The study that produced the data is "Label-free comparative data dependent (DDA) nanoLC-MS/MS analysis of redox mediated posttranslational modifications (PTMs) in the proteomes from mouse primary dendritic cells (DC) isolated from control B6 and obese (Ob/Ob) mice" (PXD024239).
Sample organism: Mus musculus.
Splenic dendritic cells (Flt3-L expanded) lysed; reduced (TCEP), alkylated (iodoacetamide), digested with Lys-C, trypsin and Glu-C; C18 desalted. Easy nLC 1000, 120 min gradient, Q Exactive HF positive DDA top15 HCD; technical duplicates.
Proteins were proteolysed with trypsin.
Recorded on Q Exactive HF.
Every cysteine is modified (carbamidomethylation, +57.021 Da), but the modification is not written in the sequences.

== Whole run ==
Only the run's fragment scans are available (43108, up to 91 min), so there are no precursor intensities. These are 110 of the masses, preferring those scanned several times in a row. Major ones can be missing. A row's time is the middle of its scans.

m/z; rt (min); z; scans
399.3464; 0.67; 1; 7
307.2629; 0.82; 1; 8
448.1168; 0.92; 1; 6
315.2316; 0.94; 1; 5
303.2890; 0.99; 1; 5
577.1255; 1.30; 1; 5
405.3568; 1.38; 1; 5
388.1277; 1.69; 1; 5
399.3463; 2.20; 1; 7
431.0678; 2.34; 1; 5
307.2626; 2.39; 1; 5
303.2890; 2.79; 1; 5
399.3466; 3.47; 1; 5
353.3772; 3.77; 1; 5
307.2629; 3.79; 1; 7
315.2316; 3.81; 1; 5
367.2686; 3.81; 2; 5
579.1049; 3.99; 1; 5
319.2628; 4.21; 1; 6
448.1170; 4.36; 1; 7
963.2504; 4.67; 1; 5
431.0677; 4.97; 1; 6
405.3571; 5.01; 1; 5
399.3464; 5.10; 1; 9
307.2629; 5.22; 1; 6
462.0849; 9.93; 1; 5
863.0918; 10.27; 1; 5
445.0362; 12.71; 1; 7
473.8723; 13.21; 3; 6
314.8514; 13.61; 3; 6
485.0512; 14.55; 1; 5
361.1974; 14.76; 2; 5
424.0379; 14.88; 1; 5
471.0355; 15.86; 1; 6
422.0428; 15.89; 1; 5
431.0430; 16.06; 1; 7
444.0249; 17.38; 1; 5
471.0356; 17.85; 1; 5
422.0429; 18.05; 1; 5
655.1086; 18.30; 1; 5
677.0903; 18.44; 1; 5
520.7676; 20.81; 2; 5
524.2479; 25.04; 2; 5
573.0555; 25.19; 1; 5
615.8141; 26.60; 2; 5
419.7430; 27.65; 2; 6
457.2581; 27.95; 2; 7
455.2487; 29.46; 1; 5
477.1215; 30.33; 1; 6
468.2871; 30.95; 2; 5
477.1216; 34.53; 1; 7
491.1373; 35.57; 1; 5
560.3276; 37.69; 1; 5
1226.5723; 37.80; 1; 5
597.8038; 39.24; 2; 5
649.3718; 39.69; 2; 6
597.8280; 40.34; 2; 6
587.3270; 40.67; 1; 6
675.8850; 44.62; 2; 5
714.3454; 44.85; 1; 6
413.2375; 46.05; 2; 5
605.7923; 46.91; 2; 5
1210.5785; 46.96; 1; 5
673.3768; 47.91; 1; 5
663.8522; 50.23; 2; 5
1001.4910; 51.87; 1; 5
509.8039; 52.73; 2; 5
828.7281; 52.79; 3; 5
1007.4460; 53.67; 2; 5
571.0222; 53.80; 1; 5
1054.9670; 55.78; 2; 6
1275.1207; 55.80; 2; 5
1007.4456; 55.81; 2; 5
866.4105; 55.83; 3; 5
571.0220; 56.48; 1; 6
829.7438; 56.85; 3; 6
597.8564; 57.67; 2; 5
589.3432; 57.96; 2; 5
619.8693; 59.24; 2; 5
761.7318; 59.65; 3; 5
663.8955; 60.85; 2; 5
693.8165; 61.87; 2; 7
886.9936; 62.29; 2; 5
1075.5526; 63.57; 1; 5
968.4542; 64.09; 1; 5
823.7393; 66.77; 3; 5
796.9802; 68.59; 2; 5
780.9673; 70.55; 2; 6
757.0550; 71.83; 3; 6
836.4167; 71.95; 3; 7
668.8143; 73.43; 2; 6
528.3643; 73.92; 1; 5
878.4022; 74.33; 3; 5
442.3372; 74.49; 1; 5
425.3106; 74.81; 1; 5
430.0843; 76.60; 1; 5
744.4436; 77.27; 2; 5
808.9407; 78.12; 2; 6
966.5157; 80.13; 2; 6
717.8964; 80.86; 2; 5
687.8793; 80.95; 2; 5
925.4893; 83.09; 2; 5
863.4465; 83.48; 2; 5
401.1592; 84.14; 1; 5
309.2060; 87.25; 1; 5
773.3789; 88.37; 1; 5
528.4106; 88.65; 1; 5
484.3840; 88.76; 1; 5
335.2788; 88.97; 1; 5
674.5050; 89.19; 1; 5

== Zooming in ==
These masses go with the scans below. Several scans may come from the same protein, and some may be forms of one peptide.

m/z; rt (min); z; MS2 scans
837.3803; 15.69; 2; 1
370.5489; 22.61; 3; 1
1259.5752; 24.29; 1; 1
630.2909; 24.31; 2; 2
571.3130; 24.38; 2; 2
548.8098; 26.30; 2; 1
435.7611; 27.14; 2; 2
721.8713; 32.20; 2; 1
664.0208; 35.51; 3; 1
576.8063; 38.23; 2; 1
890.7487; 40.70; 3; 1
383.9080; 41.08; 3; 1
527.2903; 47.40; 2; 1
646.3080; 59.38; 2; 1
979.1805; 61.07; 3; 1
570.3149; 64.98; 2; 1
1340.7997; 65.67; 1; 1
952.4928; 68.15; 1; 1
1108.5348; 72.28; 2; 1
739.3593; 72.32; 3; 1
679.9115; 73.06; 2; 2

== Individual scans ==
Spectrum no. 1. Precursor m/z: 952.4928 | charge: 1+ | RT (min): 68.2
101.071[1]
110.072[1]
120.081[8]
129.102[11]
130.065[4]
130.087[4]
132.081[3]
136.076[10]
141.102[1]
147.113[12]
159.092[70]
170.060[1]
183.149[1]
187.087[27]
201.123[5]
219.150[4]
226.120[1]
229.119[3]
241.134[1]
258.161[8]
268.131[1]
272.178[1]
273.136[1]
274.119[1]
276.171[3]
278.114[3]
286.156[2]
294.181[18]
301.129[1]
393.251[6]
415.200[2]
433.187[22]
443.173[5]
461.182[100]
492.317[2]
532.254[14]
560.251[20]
Annotation:
| m/z | ion |
|---|---|
| 461.18 | b3 |
| 159.09 | imm W |
| 433.19 | a3 |
| 560.25 | b4 |
| 294.18 | y2 |
| 532.25 | a4 |
| 147.11 | y1 |
| 129.10 | y1-H2O |
| 136.08 | imm Y |
| 120.08 | imm F |
| 258.16 | int WV-CO |
| 393.25 | y3 |
| 276.17 | y2-H2O |
| 286.16 | int WV |
| 492.32 | y4 |
| 101.07 | imm Q |
Rank 1: (-17.03)-QYWVVFK
P(correct): 99%
Source protein: Fermitin family homolog 3 (Fermt3, Q8K1B8)

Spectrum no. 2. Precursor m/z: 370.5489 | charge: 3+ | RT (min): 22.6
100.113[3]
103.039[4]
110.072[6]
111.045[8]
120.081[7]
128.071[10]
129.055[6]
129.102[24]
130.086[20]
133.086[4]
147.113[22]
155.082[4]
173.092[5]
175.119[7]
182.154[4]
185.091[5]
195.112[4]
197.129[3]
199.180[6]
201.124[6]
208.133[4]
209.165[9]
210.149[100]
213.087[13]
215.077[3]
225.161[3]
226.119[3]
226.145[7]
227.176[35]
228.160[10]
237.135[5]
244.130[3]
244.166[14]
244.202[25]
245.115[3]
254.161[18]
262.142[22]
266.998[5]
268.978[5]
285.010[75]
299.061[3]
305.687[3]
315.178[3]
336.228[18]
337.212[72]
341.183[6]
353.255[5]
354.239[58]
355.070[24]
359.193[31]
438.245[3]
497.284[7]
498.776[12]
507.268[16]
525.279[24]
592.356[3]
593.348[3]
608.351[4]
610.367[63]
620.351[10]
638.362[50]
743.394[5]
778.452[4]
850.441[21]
Annotation:
| m/z | ion |
|---|---|
| 610.37 | a6 |
| 638.36 | b6 |
| 359.19 | y3 |
| 129.10 | y1-H2O |
| 147.11 | y1 |
| 262.14 | y2 |
| 130.09 | y1-NH3 |
| 498.78 | y9++ |
| 620.35 | b6-H2O |
| 175.12 | b3-H2O++ |
| 341.18 | y3-H2O |
| 743.39 | y7 |
| 245.12 | y2-NH3 |
| 244.13 | y2-H2O |
Rank 1: LPRPSSLPDK
P(correct): 99%
Source protein: Fermitin family homolog 3 (Fermt3, Q8K1B8)

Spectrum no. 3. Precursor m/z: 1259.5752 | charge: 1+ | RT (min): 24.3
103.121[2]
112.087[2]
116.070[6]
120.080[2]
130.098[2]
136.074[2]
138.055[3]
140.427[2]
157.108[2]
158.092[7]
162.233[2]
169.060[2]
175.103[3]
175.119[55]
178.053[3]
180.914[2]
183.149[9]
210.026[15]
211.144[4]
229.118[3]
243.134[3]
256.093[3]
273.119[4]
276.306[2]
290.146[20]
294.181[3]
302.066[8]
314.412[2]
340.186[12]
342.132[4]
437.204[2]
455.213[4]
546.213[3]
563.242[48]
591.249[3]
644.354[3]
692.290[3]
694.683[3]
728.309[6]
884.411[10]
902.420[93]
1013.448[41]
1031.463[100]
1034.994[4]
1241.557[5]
Annotation:
| m/z | ion |
|---|---|
| 1031.46 | y9 |
| 902.42 | y8 |
| 175.12 | y1 |
| 563.24 | y5 |
| 1013.45 | y9-H2O |
| 290.15 | y2 |
| 340.19 | int EPL |
| 884.41 | y8-H2O |
| 183.15 | int PL-CO |
| 1241.56 | precursor-H2O |
| 211.14 | int PL |
| 342.13 | int DEP |
| 455.21 | b4 |
| 692.29 | y6 |
| 229.12 | b2 |
| 546.21 | y5-NH3 |
| 243.13 | int LE |
| 112.09 | imm R-NH3 |
| 157.11 | y1-H2O |
Rank 1: IDEPLEGSEDR
P(correct): 99%
Source protein: Heterogeneous nuclear ribonucleoprotein K (Hnrnpk, P61979)

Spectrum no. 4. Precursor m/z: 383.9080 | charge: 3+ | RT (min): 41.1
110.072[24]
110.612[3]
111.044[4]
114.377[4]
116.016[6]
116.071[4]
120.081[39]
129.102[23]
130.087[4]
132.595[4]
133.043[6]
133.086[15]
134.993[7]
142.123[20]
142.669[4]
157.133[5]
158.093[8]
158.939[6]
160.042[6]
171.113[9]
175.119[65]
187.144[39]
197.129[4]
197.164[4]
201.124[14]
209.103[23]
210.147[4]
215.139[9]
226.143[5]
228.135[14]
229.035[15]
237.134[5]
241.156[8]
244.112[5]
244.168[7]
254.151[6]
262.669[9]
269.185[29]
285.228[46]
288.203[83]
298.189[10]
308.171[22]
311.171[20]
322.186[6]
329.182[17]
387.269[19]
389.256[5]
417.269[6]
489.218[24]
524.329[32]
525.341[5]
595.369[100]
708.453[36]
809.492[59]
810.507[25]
Annotation:
| m/z | ion |
|---|---|
| 595.37 | y5 |
| 288.20 | y2 |
| 175.12 | y1 |
| 809.49 | y7 |
| 187.14 | int IT-CO |
| 708.45 | y6 |
| 524.33 | y4 |
| 110.07 | imm H |
| 209.10 | int AH |
| 308.17 | int AHV |
| 387.27 | y3 |
| 329.18 | int GGIT |
| 228.14 | b3 |
| 298.19 | y5++ |
| 215.14 | int IT |
| 262.67 | y4++ |
| 171.11 | b2 |
| 158.09 | y1-NH3 |
| 322.19 | int IAH |
| 254.15 | y4-NH3++ |
| 237.13 | int HV |
| 197.13 | int IT-H2O |
Rank 1: IGGITIAHVIR
P(correct): 99%
Source protein: Signal transducer and transcription activator 6 (Stat6, P52633)

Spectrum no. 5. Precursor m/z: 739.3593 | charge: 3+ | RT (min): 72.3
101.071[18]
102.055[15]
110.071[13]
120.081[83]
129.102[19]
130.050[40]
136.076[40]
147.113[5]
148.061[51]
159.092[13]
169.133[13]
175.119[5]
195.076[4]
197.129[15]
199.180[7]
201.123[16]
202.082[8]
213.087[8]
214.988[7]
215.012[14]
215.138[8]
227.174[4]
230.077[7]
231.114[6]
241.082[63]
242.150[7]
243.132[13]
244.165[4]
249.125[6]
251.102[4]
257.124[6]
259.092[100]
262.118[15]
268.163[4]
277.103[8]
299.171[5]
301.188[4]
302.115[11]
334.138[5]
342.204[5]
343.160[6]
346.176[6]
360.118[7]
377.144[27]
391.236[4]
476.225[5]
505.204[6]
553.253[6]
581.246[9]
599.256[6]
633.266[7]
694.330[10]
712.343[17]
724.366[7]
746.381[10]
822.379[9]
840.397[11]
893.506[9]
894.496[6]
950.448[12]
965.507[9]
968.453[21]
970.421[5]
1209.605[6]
Annotation:
| m/z | ion |
|---|---|
| 259.09 | y2-H2O |
| 120.08 | imm F |
| 148.06 | y1 |
| 130.05 | y1-H2O |
| 377.14 | int FND |
| 968.45 | b8 |
| 101.07 | imm Q |
| 712.34 | b6 |
| 262.12 | int FN |
| 102.06 | a1 |
| 243.13 | int IE |
| 110.07 | imm H |
| 950.45 | y8 |
| 840.40 | b7 |
| 694.33 | b6-H2O |
| 822.38 | b7-H2O |
| 581.25 | b5-H2O |
| 215.14 | int IE-CO |
| 277.10 | y2 |
| 202.08 | int ND-CO |
| 199.18 | int LI-CO |
| 242.15 | int LQ |
| 230.08 | int ND |
| 1209.61 | b10 |
| 343.16 | int NDL |
| 599.26 | b5 |
| 257.12 | int QQ |
| 249.13 | a2 |
| 342.20 | int DLI |
| 476.23 | b8-NH3++ |
| 299.17 | int LQG |
| 227.17 | int LI |
Rank 1: EFANHLQQLQGAFNDLIEE
P(correct): 90%
Source protein: Nuclear mitotic apparatus protein 1 (Numa1, E9Q7G0)

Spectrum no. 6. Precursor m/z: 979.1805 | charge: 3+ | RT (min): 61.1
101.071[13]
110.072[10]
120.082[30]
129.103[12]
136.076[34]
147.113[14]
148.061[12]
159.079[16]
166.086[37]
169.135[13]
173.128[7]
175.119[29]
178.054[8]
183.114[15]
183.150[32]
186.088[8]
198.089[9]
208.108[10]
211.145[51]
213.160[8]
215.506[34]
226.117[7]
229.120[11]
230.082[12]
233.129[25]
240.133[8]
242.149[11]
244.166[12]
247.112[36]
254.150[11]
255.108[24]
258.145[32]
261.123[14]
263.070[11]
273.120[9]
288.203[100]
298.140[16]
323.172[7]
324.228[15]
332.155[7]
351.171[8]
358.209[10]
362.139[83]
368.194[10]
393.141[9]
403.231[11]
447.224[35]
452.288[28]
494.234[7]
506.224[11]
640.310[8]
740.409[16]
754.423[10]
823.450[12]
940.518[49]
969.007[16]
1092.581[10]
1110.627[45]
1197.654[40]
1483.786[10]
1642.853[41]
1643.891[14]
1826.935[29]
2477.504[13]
Annotation:
| m/z | ion |
|---|---|
| 288.20 | y2 |
| 940.52 | y8 |
| 1110.63 | y10 |
| 1642.85 | y15 |
| 1197.65 | y11 |
| 136.08 | imm Y |
| 258.15 | int GSL |
| 175.12 | y1 |
| 1826.94 | y17 |
| 452.29 | int QPLL |
| 255.11 | b4-H2O |
| 969.01 | y18-H2O++ |
| 740.41 | y6 |
| 324.23 | int PLL |
| 101.07 | a2 |
| 403.23 | y3 |
| 368.19 | b5-H2O |
| 1092.58 | b12-NH3 |
| 110.07 | imm H |
| 273.12 | b4 |
| 640.31 | b8-H2O |
| 186.09 | b3 |
| 240.13 | int GSL-H2O |
Rank 1: AGGSLGSQPLLQPSPYGQSGISLSHLDLR
P(correct): 90%
Source protein: Signal transducer and transcription activator 6 (Stat6, P52633)

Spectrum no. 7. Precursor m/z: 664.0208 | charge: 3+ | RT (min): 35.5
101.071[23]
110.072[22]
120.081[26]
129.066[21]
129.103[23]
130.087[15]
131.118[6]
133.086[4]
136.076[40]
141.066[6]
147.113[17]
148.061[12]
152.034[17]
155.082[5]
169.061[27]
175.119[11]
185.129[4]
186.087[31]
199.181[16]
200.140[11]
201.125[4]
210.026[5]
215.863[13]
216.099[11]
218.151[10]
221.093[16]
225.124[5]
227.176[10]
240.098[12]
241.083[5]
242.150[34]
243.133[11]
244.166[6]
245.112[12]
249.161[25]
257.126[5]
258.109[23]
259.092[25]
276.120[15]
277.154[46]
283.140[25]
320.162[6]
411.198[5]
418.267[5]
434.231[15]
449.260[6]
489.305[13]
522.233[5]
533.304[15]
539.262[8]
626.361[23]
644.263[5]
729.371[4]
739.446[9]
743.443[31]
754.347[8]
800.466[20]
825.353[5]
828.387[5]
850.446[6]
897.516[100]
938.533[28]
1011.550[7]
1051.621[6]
Annotation:
| m/z | ion |
|---|---|
| 186.09 | b2 |
| 938.53 | y9 |
| 169.06 | b2-NH3 |
| 283.14 | b3 |
| 129.10 | y1-H2O |
| 626.36 | y6 |
| 101.07 | imm Q |
| 110.07 | imm H |
| 147.11 | y1 |
| 130.09 | y1-NH3 |
| 489.31 | y5 |
| 200.14 | y2-H2O |
| 218.15 | y2 |
| 739.45 | y7 |
| 1051.62 | y10 |
| 411.20 | int QPGQ |
| 418.27 | y4 |
| 201.13 | y2-NH3 |
Rank 1: GQPGQQQSQLAQLHASLAK
P(correct): 99%
Source protein: Nuclear mitotic apparatus protein 1 (Numa1, E9Q7G0)

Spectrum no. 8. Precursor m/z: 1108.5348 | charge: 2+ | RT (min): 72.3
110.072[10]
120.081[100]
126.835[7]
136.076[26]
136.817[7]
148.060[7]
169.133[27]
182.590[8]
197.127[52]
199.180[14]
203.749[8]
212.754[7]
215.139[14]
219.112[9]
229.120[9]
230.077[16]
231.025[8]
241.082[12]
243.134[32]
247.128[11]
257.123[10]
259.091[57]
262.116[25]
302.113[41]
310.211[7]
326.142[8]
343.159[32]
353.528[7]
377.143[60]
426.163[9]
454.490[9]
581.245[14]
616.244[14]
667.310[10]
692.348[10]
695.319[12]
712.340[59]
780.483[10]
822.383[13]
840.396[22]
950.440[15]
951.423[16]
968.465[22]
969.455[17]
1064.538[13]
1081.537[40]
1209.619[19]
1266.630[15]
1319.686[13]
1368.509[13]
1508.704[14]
The same neutral mass as scan 5, in a different charge state and at about the same time. Shared peaks include that scan's b6, b7, b8, b10, y1 and y8.
Annotation:
| m/z | ion |
|---|---|
| 120.08 | imm F |
| 377.14 | int FND |
| 712.34 | b6 |
| 259.09 | y2-H2O |
| 1081.54 | b9 |
| 243.13 | int IE |
| 343.16 | int NDL |
| 840.40 | b7 |
| 968.47 | b8 |
| 1209.62 | b10 |
| 230.08 | int ND |
| 951.42 | b8-NH3 |
| 1266.63 | b11 |
| 950.44 | y8 |
| 215.14 | int IE-CO |
| 581.25 | b5-H2O |
| 822.38 | b7-H2O |
| 695.32 | b6-NH3 |
| 110.07 | imm H |
| 257.12 | int QQ |
| 229.12 | int DL |
| 219.11 | int FA |
| 148.06 | y1 |
Rank 1: EFANHLQQLQGAFNDLIEE
P(correct): 90%
Source protein: Nuclear mitotic apparatus protein 1 (Numa1, E9Q7G0)

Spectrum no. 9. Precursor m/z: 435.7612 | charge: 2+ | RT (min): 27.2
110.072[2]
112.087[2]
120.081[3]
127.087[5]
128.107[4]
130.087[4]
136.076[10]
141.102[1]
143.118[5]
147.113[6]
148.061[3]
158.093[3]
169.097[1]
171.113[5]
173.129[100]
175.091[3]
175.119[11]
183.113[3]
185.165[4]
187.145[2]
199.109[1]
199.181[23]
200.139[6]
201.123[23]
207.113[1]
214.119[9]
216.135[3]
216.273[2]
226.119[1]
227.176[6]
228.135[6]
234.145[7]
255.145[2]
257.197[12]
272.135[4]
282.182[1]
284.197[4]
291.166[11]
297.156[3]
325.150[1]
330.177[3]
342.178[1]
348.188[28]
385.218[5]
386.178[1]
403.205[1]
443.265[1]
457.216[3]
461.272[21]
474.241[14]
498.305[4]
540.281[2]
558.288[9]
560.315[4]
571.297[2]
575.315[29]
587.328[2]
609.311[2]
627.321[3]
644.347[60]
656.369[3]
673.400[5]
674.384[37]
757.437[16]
Annotation:
| m/z | ion |
|---|---|
| 644.35 | y6 |
| 199.18 | a2 |
| 757.44 | y7 |
| 474.24 | y4 |
| 175.12 | y1 |
| 227.18 | b2 |
| 272.14 | y2-NH3 |
| 284.20 | b3 |
| 627.32 | y6-NH3 |
| 457.22 | y4-NH3 |
| 158.09 | y1-NH3 |
| 112.09 | imm R-NH3 |
| 587.33 | y5 |
| 386.18 | y3-NH3 |
| 403.21 | y3 |
Rank 1: ILGIANNR
P(correct): 99%
Source protein: Fermitin family homolog 3 (Fermt3, Q8K1B8)

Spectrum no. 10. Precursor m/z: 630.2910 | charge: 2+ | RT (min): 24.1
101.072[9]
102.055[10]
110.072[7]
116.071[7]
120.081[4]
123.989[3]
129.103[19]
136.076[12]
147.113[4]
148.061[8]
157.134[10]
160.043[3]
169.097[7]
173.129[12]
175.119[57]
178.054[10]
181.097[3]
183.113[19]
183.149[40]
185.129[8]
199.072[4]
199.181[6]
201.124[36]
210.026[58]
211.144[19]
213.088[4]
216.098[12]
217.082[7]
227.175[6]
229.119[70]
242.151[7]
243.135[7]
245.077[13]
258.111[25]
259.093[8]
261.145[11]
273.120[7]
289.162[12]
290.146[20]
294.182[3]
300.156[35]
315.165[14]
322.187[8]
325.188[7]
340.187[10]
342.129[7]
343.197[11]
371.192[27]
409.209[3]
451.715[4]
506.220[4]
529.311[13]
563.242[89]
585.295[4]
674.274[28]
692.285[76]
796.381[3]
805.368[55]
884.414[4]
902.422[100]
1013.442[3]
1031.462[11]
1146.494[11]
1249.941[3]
The same neutral mass as scan 3, at another charge and at about the same time. Recurring here: that scan's b2, y1, y2, y5, y6, y8 and y9.
Annotation:
| m/z | ion |
|---|---|
| 902.42 | y8 |
| 563.24 | y5 |
| 692.29 | y6 |
| 229.12 | b2 |
| 175.12 | y1 |
| 805.37 | y7 |
| 183.15 | int PL-CO |
| 201.12 | a2 |
| 300.16 | int LEG |
| 674.27 | y6-H2O |
| 290.15 | y2 |
| 211.14 | int PL |
| 245.08 | int DE |
| 1031.46 | y9 |
| 1146.49 | y10 |
| 102.06 | imm E |
| 340.19 | int EPL |
| 243.14 | int LE |
| 217.08 | int SE |
| 342.13 | int DEP |
| 273.12 | y2-NH3 |
| 506.22 | y4 |
| 451.72 | y8++ |
| 884.41 | y8-H2O |
| 199.07 | int SE-H2O |
Rank 1: IDEPLEGSEDR
P(correct): 99%
Source protein: Heterogeneous nuclear ribonucleoprotein K (Hnrnpk, P61979)

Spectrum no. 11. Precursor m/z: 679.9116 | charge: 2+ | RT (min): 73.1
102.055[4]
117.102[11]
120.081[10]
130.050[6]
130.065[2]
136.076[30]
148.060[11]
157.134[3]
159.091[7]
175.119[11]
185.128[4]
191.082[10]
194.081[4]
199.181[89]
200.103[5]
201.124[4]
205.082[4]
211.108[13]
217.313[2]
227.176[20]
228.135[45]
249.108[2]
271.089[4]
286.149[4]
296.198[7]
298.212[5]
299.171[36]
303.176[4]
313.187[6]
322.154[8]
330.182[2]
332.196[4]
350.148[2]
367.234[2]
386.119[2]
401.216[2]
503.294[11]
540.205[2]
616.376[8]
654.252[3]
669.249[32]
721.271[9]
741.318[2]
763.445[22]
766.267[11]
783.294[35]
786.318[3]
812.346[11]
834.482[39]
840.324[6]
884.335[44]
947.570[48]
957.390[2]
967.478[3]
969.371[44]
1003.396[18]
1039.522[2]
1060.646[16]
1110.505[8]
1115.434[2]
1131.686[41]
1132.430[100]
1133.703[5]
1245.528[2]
Annotation:
| m/z | ion |
|---|---|
| 947.57 | y8 |
| 228.14 | b2 |
| 1131.69 | y10 |
| 834.48 | y7 |
| 299.17 | b3 |
| 763.45 | y6 |
| 1060.65 | y9 |
| 211.11 | b2-NH3 |
| 175.12 | y1 |
| 503.29 | y4 |
| 120.08 | imm F |
| 616.38 | y5 |
| 313.19 | int QAI |
| 298.21 | int AIL |
| 303.18 | y2 |
| 332.20 | int LAF |
| 286.15 | y2-NH3 |
Rank 1: VQAILAFLSLQR
P(correct): 99%
Source protein: Fermitin family homolog 3 (Fermt3, Q8K1B8)

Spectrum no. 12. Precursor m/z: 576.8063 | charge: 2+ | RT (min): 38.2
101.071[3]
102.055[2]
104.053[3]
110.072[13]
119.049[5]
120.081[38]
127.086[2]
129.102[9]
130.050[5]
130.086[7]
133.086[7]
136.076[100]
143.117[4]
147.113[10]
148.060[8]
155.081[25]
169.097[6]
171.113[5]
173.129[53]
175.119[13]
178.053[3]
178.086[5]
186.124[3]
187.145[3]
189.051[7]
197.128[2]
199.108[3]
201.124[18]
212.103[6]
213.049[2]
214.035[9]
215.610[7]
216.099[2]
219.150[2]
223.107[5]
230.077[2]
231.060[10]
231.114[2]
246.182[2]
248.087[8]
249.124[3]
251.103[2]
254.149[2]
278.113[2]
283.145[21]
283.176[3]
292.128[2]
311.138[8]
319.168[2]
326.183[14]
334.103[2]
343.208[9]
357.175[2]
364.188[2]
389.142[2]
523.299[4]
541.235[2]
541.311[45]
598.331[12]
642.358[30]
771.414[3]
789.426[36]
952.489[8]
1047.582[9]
Annotation:
| m/z | ion |
|---|---|
| 136.08 | imm Y |
| 173.13 | a2 |
| 541.31 | y5 |
| 120.08 | imm F |
| 789.43 | y7 |
| 642.36 | y6 |
| 283.15 | int YF-CO |
| 201.12 | b2 |
| 326.18 | y3-NH3 |
| 175.12 | y1 |
| 343.21 | y3 |
| 952.49 | y8 |
| 311.14 | int YF |
| 169.10 | int PA |
| 171.11 | int TP-CO |
| 523.30 | y5-H2O |
| 249.12 | int FT |
| 199.11 | int TP |
| 771.41 | y7-H2O |
| 364.19 | b3 |
| 231.11 | int FT-H2O |
Rank 1: SLYFTPTPAR
P(correct): 99%
Source protein: Nuclear mitotic apparatus protein 1 (Numa1, E9Q7G0)

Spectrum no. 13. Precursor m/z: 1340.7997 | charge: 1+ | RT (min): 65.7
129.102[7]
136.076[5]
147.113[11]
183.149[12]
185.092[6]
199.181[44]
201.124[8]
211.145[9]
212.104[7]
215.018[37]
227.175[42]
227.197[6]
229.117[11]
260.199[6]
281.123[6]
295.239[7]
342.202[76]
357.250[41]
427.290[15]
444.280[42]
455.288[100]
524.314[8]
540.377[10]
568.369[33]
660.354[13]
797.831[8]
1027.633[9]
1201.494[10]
Annotation:
| m/z | ion |
|---|---|
| 455.29 | b4 |
| 342.20 | int ILD |
| 199.18 | a2 |
| 227.18 | b2 |
| 444.28 | y4 |
| 357.25 | y3 |
| 568.37 | b5 |
| 427.29 | a4 |
| 660.35 | y6 |
| 183.15 | int PI-CO |
| 229.12 | int LD |
| 147.11 | y1 |
| 540.38 | a5 |
| 211.15 | int PI |
| 201.12 | int IS |
| 129.10 | y1-H2O |
| 260.20 | y2 |
| 185.09 | int SP |
Rank 1: IILDLISESPIK
P(correct): 98%
Source protein: Heterogeneous nuclear ribonucleoprotein K (Hnrnpk, P61979)

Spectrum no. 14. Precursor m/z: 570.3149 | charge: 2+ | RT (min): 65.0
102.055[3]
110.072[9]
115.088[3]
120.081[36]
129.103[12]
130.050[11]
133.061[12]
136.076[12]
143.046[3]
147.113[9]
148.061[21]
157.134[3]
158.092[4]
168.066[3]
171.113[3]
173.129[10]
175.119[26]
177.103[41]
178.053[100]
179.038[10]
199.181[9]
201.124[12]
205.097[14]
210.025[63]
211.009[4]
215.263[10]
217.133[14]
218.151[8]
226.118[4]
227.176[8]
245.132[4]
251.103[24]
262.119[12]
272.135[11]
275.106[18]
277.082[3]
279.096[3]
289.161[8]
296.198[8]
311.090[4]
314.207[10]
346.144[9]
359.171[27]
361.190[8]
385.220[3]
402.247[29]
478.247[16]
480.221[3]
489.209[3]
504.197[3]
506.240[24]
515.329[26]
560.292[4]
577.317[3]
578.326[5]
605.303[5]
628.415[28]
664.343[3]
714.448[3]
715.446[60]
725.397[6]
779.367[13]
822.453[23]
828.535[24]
Annotation:
| m/z | ion |
|---|---|
| 177.10 | a2 |
| 120.08 | imm F |
| 822.45 | y7 |
| 205.10 | b2 |
| 201.12 | y2-NH3 |
| 129.10 | y1-H2O |
| 147.11 | y1 |
| 218.15 | y2 |
| 725.40 | y6 |
| 578.33 | y5 |
Rank 1: GFIPFNFVAK
P(correct): 85%
Source protein: Proto-oncogene tyrosine-protein kinase LCK (Lck, P06240)

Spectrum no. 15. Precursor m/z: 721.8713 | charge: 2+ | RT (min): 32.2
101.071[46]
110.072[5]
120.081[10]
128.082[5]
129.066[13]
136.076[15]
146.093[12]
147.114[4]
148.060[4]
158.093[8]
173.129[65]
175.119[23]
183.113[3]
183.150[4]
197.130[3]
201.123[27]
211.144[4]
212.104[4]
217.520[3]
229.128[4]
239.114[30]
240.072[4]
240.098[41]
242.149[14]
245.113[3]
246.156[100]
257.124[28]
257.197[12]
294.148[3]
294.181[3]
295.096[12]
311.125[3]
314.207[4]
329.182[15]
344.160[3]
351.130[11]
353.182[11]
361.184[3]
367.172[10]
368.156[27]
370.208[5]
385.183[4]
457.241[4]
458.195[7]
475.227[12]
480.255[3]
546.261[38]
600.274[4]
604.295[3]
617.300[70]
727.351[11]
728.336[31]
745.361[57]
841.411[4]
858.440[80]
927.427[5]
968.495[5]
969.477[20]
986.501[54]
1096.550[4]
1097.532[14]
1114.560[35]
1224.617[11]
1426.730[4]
Annotation:
| m/z | ion |
|---|---|
| 246.16 | y2 |
| 858.44 | y8 |
| 617.30 | y6 |
| 173.13 | a2 |
| 745.36 | y7 |
| 986.50 | y9 |
| 101.07 | imm Q |
| 546.26 | y5 |
| 1114.56 | y10 |
| 728.34 | y7-NH3 |
| 257.12 | int QQ |
| 201.12 | b2 |
| 175.12 | y1 |
| 969.48 | y9-NH3 |
| 329.18 | b3 |
| 242.15 | int LQ |
| 1097.53 | y10-NH3 |
| 475.23 | y4 |
| 727.35 | y7-H2O |
| 1224.62 | y11-H2O |
| 158.09 | y1-NH3 |
| 458.20 | y4-NH3 |
| 968.50 | y9-H2O |
| 370.21 | int LQQ |
| 600.27 | y6-NH3 |
| 1096.55 | y10-H2O |
| 229.13 | y2-NH3 |
| 385.18 | int QQQ |
| 457.24 | b4 |
| 841.41 | y8-NH3 |
| 361.18 | y3 |
| 183.11 | b2-H2O |
| 344.16 | y3-NH3 |
Rank 1: SLQQQLQAANDAR
P(correct): 99%
Source protein: Nuclear mitotic apparatus protein 1 (Numa1, E9Q7G0)

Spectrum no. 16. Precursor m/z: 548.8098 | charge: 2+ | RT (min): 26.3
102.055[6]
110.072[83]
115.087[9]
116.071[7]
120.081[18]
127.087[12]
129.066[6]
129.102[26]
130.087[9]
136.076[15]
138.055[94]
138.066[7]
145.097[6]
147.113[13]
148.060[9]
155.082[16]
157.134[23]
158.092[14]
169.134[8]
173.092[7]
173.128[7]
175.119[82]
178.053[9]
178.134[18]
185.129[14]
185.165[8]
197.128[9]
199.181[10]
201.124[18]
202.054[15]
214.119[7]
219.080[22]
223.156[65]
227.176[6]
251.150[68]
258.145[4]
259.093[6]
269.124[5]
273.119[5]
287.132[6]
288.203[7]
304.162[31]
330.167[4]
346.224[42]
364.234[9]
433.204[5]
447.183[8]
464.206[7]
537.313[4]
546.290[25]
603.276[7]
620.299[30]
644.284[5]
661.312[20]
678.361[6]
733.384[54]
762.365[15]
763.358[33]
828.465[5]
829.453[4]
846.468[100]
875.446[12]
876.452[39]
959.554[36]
Annotation:
| m/z | ion |
|---|---|
| 846.47 | y8 |
| 110.07 | imm H |
| 175.12 | y1 |
| 251.15 | b2 |
| 223.16 | a2 |
| 733.38 | y7 |
| 346.22 | b3-H2O |
| 959.55 | y9 |
| 620.30 | y6 |
| 158.09 | y1-NH3 |
| 199.18 | int LI-CO |
| 364.23 | b3 |
| 447.18 | y4-NH3 |
| 464.21 | y4 |
| 603.28 | y6-NH3 |
| 227.18 | int LI |
| 273.12 | y2-NH3 |
| 828.47 | y8-H2O |
Rank 1: HLIIGVSSDR
P(correct): 99%
Source protein: ATP synthase F(1) complex subunit gamma, mitochondrial (Atp5f1c, Q91VR2)

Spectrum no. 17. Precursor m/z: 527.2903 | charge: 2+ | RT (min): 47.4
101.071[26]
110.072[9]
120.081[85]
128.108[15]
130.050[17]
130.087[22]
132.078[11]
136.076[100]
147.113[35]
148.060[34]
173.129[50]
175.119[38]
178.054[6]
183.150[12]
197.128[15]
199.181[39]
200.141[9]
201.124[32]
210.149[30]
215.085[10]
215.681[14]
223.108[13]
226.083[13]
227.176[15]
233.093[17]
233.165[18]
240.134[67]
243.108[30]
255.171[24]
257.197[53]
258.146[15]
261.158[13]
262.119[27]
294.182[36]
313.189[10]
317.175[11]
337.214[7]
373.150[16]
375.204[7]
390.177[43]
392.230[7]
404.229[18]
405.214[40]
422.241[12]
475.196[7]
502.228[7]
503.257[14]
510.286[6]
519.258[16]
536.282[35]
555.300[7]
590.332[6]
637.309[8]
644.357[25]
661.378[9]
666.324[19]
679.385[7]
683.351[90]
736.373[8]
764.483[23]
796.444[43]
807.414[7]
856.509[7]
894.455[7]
Annotation:
| m/z | ion |
|---|---|
| 683.35 | y5 |
| 120.08 | imm F |
| 240.13 | b3-H2O |
| 390.18 | int FNQ |
| 796.44 | y6 |
| 405.21 | y3-NH3 |
| 294.18 | y2 |
| 536.28 | y4 |
| 147.11 | y1 |
| 101.07 | imm Q |
| 130.09 | y1-NH3 |
| 666.32 | y5-NH3 |
| 404.23 | y3-H2O |
| 519.26 | y4-NH3 |
| 258.15 | b3 |
| 422.24 | y3 |
| 375.20 | int IFN |
Rank 1: GSIIFNQFK
P(correct): 99%
Source protein: ATP synthase F(1) complex subunit gamma, mitochondrial (Atp5f1c, Q91VR2)

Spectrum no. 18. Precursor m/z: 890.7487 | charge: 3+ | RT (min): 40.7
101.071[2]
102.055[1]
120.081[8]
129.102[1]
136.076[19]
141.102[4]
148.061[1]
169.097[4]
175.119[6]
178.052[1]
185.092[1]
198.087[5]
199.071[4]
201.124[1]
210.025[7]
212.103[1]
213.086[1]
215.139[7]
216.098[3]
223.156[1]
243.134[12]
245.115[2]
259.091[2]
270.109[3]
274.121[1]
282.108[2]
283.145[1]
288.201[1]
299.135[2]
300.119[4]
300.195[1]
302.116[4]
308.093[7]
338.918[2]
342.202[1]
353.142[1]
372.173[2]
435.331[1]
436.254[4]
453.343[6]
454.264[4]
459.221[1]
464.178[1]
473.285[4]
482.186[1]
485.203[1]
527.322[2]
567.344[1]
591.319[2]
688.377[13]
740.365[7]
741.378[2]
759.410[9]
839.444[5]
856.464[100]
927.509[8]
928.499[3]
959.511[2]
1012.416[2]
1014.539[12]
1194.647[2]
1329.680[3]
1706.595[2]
Annotation:
| m/z | ion |
|---|---|
| 856.46 | y8 |
| 136.08 | imm Y |
| 688.38 | y6 |
| 243.13 | b2 |
| 1014.54 | y10 |
| 759.41 | y7 |
| 120.08 | imm F |
| 927.51 | y9 |
| 215.14 | a2 |
| 175.12 | y1 |
| 198.09 | int QS-H2O |
| 839.44 | y8-NH3 |
| 473.29 | y4 |
| 141.10 | int AP-CO |
| 169.10 | int AP |
| 300.12 | int PDS |
| 216.10 | int QS |
| 259.09 | int EE |
| 1012.42 | b10-H2O |
| 101.07 | imm Q |
| 282.11 | int PDS-H2O |
| 372.17 | b3 |
| 213.09 | int PD |
| 288.20 | y2 |
| 485.20 | int SSFY |
| 102.06 | imm E |
| 185.09 | int PD-CO |
Rank 1: LEEPDSANSSFYSTQSAPASQANLR
P(correct): 90%
Source protein: Nuclear mitotic apparatus protein 1 (Numa1, E9Q7G0)

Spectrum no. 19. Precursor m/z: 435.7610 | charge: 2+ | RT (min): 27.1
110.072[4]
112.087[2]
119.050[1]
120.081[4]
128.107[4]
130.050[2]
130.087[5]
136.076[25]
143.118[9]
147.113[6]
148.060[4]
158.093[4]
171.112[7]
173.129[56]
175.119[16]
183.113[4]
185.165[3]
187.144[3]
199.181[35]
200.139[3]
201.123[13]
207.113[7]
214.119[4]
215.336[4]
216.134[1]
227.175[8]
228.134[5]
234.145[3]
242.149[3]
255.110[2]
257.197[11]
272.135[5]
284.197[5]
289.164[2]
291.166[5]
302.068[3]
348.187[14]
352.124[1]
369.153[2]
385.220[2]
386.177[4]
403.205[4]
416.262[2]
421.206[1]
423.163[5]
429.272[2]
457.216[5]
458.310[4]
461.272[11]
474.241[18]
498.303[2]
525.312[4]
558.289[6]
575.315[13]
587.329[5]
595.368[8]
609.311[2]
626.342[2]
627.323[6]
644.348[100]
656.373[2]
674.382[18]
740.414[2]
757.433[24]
The same precursor as scan 9 and at about the same time. Shared peaks include that scan's b2, b3, y1, y3, y4, y5, y6 and y7.
Annotation:
| m/z | ion |
|---|---|
| 644.35 | y6 |
| 199.18 | a2 |
| 757.43 | y7 |
| 474.24 | y4 |
| 175.12 | y1 |
| 143.12 | int LG-CO |
| 227.18 | b2 |
| 171.11 | int LG |
| 627.32 | y6-NH3 |
| 587.33 | y5 |
| 272.14 | y2-NH3 |
| 284.20 | b3 |
| 457.22 | y4-NH3 |
| 158.09 | y1-NH3 |
| 386.18 | y3-NH3 |
| 403.21 | y3 |
| 242.15 | int GIA |
| 112.09 | imm R-NH3 |
| 289.16 | y2 |
Rank 1: ILGIANNR
P(correct): 99%
Source protein: Fermitin family homolog 3 (Fermt3, Q8K1B8)

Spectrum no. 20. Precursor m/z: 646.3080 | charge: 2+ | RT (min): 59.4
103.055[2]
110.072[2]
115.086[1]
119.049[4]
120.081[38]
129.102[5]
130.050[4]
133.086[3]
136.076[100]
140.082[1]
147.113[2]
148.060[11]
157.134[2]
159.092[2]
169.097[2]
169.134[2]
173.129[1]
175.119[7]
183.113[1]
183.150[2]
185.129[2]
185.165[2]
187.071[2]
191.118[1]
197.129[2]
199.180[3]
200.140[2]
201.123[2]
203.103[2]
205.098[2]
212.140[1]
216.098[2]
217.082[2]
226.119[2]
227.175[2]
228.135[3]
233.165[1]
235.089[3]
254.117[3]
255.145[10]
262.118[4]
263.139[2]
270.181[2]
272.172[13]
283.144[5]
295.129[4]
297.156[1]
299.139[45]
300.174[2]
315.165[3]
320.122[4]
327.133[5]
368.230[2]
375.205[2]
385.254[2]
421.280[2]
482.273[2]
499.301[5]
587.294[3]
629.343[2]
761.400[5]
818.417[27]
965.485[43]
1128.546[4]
Annotation:
| m/z | ion |
|---|---|
| 136.08 | imm Y |
| 299.14 | a2 |
| 965.49 | y8 |
| 120.08 | imm F |
| 818.42 | y7 |
| 272.17 | y2 |
| 255.15 | y2-NH3 |
| 175.12 | y1 |
| 761.40 | y6 |
| 327.13 | b2 |
| 499.30 | y4 |
| 262.12 | int FN |
| 1128.55 | y9 |
| 320.12 | int FGD |
| 228.14 | int NL |
| 385.25 | y3 |
| 205.10 | int FG |
| 368.23 | y3-NH3 |
| 482.27 | y4-NH3 |
| 629.34 | y5-NH3 |
| 200.14 | int NL-CO |
| 375.21 | int FNL |
Rank 1: YYFGDFNLPR
P(correct): 99%
Source protein: Lupus La protein homolog (Ssb, P32067)

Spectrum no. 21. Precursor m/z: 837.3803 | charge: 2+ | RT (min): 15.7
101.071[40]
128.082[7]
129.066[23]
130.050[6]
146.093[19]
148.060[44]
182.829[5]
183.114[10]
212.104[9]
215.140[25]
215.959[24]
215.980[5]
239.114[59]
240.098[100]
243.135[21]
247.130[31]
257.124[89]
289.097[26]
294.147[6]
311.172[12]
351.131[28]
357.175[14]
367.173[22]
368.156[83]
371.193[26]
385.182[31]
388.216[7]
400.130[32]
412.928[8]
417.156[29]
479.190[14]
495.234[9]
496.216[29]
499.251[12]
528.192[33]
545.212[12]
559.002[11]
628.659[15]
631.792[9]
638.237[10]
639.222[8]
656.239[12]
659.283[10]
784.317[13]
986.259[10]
Annotation:
| m/z | ion |
|---|---|
| 148.06 | y1 |
| 101.07 | imm Q |
| 247.13 | y2 |
| 371.19 | b3 |
| 215.14 | a2 |
| 243.14 | b2 |
| 357.18 | y3-H2O |
| 499.25 | b4 |
| 659.28 | b5 |
| 130.05 | y1-H2O |
Rank 1: LEQQCQQQQQQVE
P(correct): 99%
Source protein: Nuclear mitotic apparatus protein 1 (Numa1, E9Q7G0)

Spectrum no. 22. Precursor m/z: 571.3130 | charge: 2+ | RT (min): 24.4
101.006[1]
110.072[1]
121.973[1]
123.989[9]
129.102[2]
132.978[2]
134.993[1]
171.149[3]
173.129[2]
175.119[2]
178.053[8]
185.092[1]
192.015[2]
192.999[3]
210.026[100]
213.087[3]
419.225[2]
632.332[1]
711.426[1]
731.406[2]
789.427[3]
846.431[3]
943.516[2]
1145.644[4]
Annotation:
| m/z | ion |
|---|---|
| 171.15 | a2 |
| 846.43 | y8 |
| 129.10 | y1-H2O |
| 419.23 | y4 |
| 731.41 | y7 |
| 632.33 | y6 |
Rank 1: VVPDVNVSGQK
P(correct): 90%
Source protein: Fermitin family homolog 3 (Fermt3, Q8K1B8)

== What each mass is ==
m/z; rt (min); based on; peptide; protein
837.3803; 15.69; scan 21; LEQQCQQQQQQVE; Numa1
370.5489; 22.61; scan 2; LPRPSSLPDK; Fermt3
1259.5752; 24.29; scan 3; IDEPLEGSEDR; Hnrnpk
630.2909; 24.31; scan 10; IDEPLEGSEDR; Hnrnpk
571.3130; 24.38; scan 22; VVPDVNVSGQK; Fermt3
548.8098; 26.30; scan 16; HLIIGVSSDR; Atp5f1c
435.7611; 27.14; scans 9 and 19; ILGIANNR; Fermt3
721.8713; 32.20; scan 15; SLQQQLQAANDAR; Numa1
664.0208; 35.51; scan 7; GQPGQQQSQLAQLHASLAK; Numa1
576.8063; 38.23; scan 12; SLYFTPTPAR; Numa1
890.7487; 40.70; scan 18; LEEPDSANSSFYSTQSAPASQANLR; Numa1
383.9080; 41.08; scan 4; IGGITIAHVIR; Stat6
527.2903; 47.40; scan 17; GSIIFNQFK; Atp5f1c
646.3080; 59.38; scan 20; YYFGDFNLPR; Ssb
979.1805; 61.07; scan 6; AGGSLGSQPLLQPSPYGQSGISLSHLDLR; Stat6
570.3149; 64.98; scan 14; GFIPFNFVAK; Lck
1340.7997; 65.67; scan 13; IILDLISESPIK; Hnrnpk
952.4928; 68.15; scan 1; (-17.03)-QYWVVFK; Fermt3
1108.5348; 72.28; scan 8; EFANHLQQLQGAFNDLIEE; Numa1
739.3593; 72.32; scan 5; EFANHLQQLQGAFNDLIEE; Numa1
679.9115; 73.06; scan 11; VQAILAFLSLQR; Fermt3

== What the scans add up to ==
- Scans 1, 2, 9, 11, 19 and 22: 5 peptides of Fermitin family homolog 3 (Fermt3, Q8K1B8). These scans cover residues 213-222, 371-377, 405-415, 466-477 and 568-575 of its 665 residues.
- Scans 3, 10 and 13: 2 peptides of Heterogeneous nuclear ribonucleoprotein K (Hnrnpk, P61979). These scans cover residues 208-219 and 423-433 of its 463 residues.
- Scans 4 and 6: 2 peptides of Signal transducer and transcription activator 6 (Stat6, P52633). These scans cover residues 568-578 and 804-832 of its 837 residues.
- Scans 5, 7, 8, 12, 15, 18 and 21: 6 peptides of Nuclear mitotic apparatus protein 1 (Numa1, E9Q7G0). These scans cover residues 327-345, 613-625, 852-870, 1128-1140, 1754-1763 and 1807-1831 of its 2094 residues.
- Scans 16 and 17: 2 peptides of ATP synthase F(1) complex subunit gamma, mitochondrial (Atp5f1c, Q91VR2). These scans cover residues 91-100 and 183-191 of its 298 residues.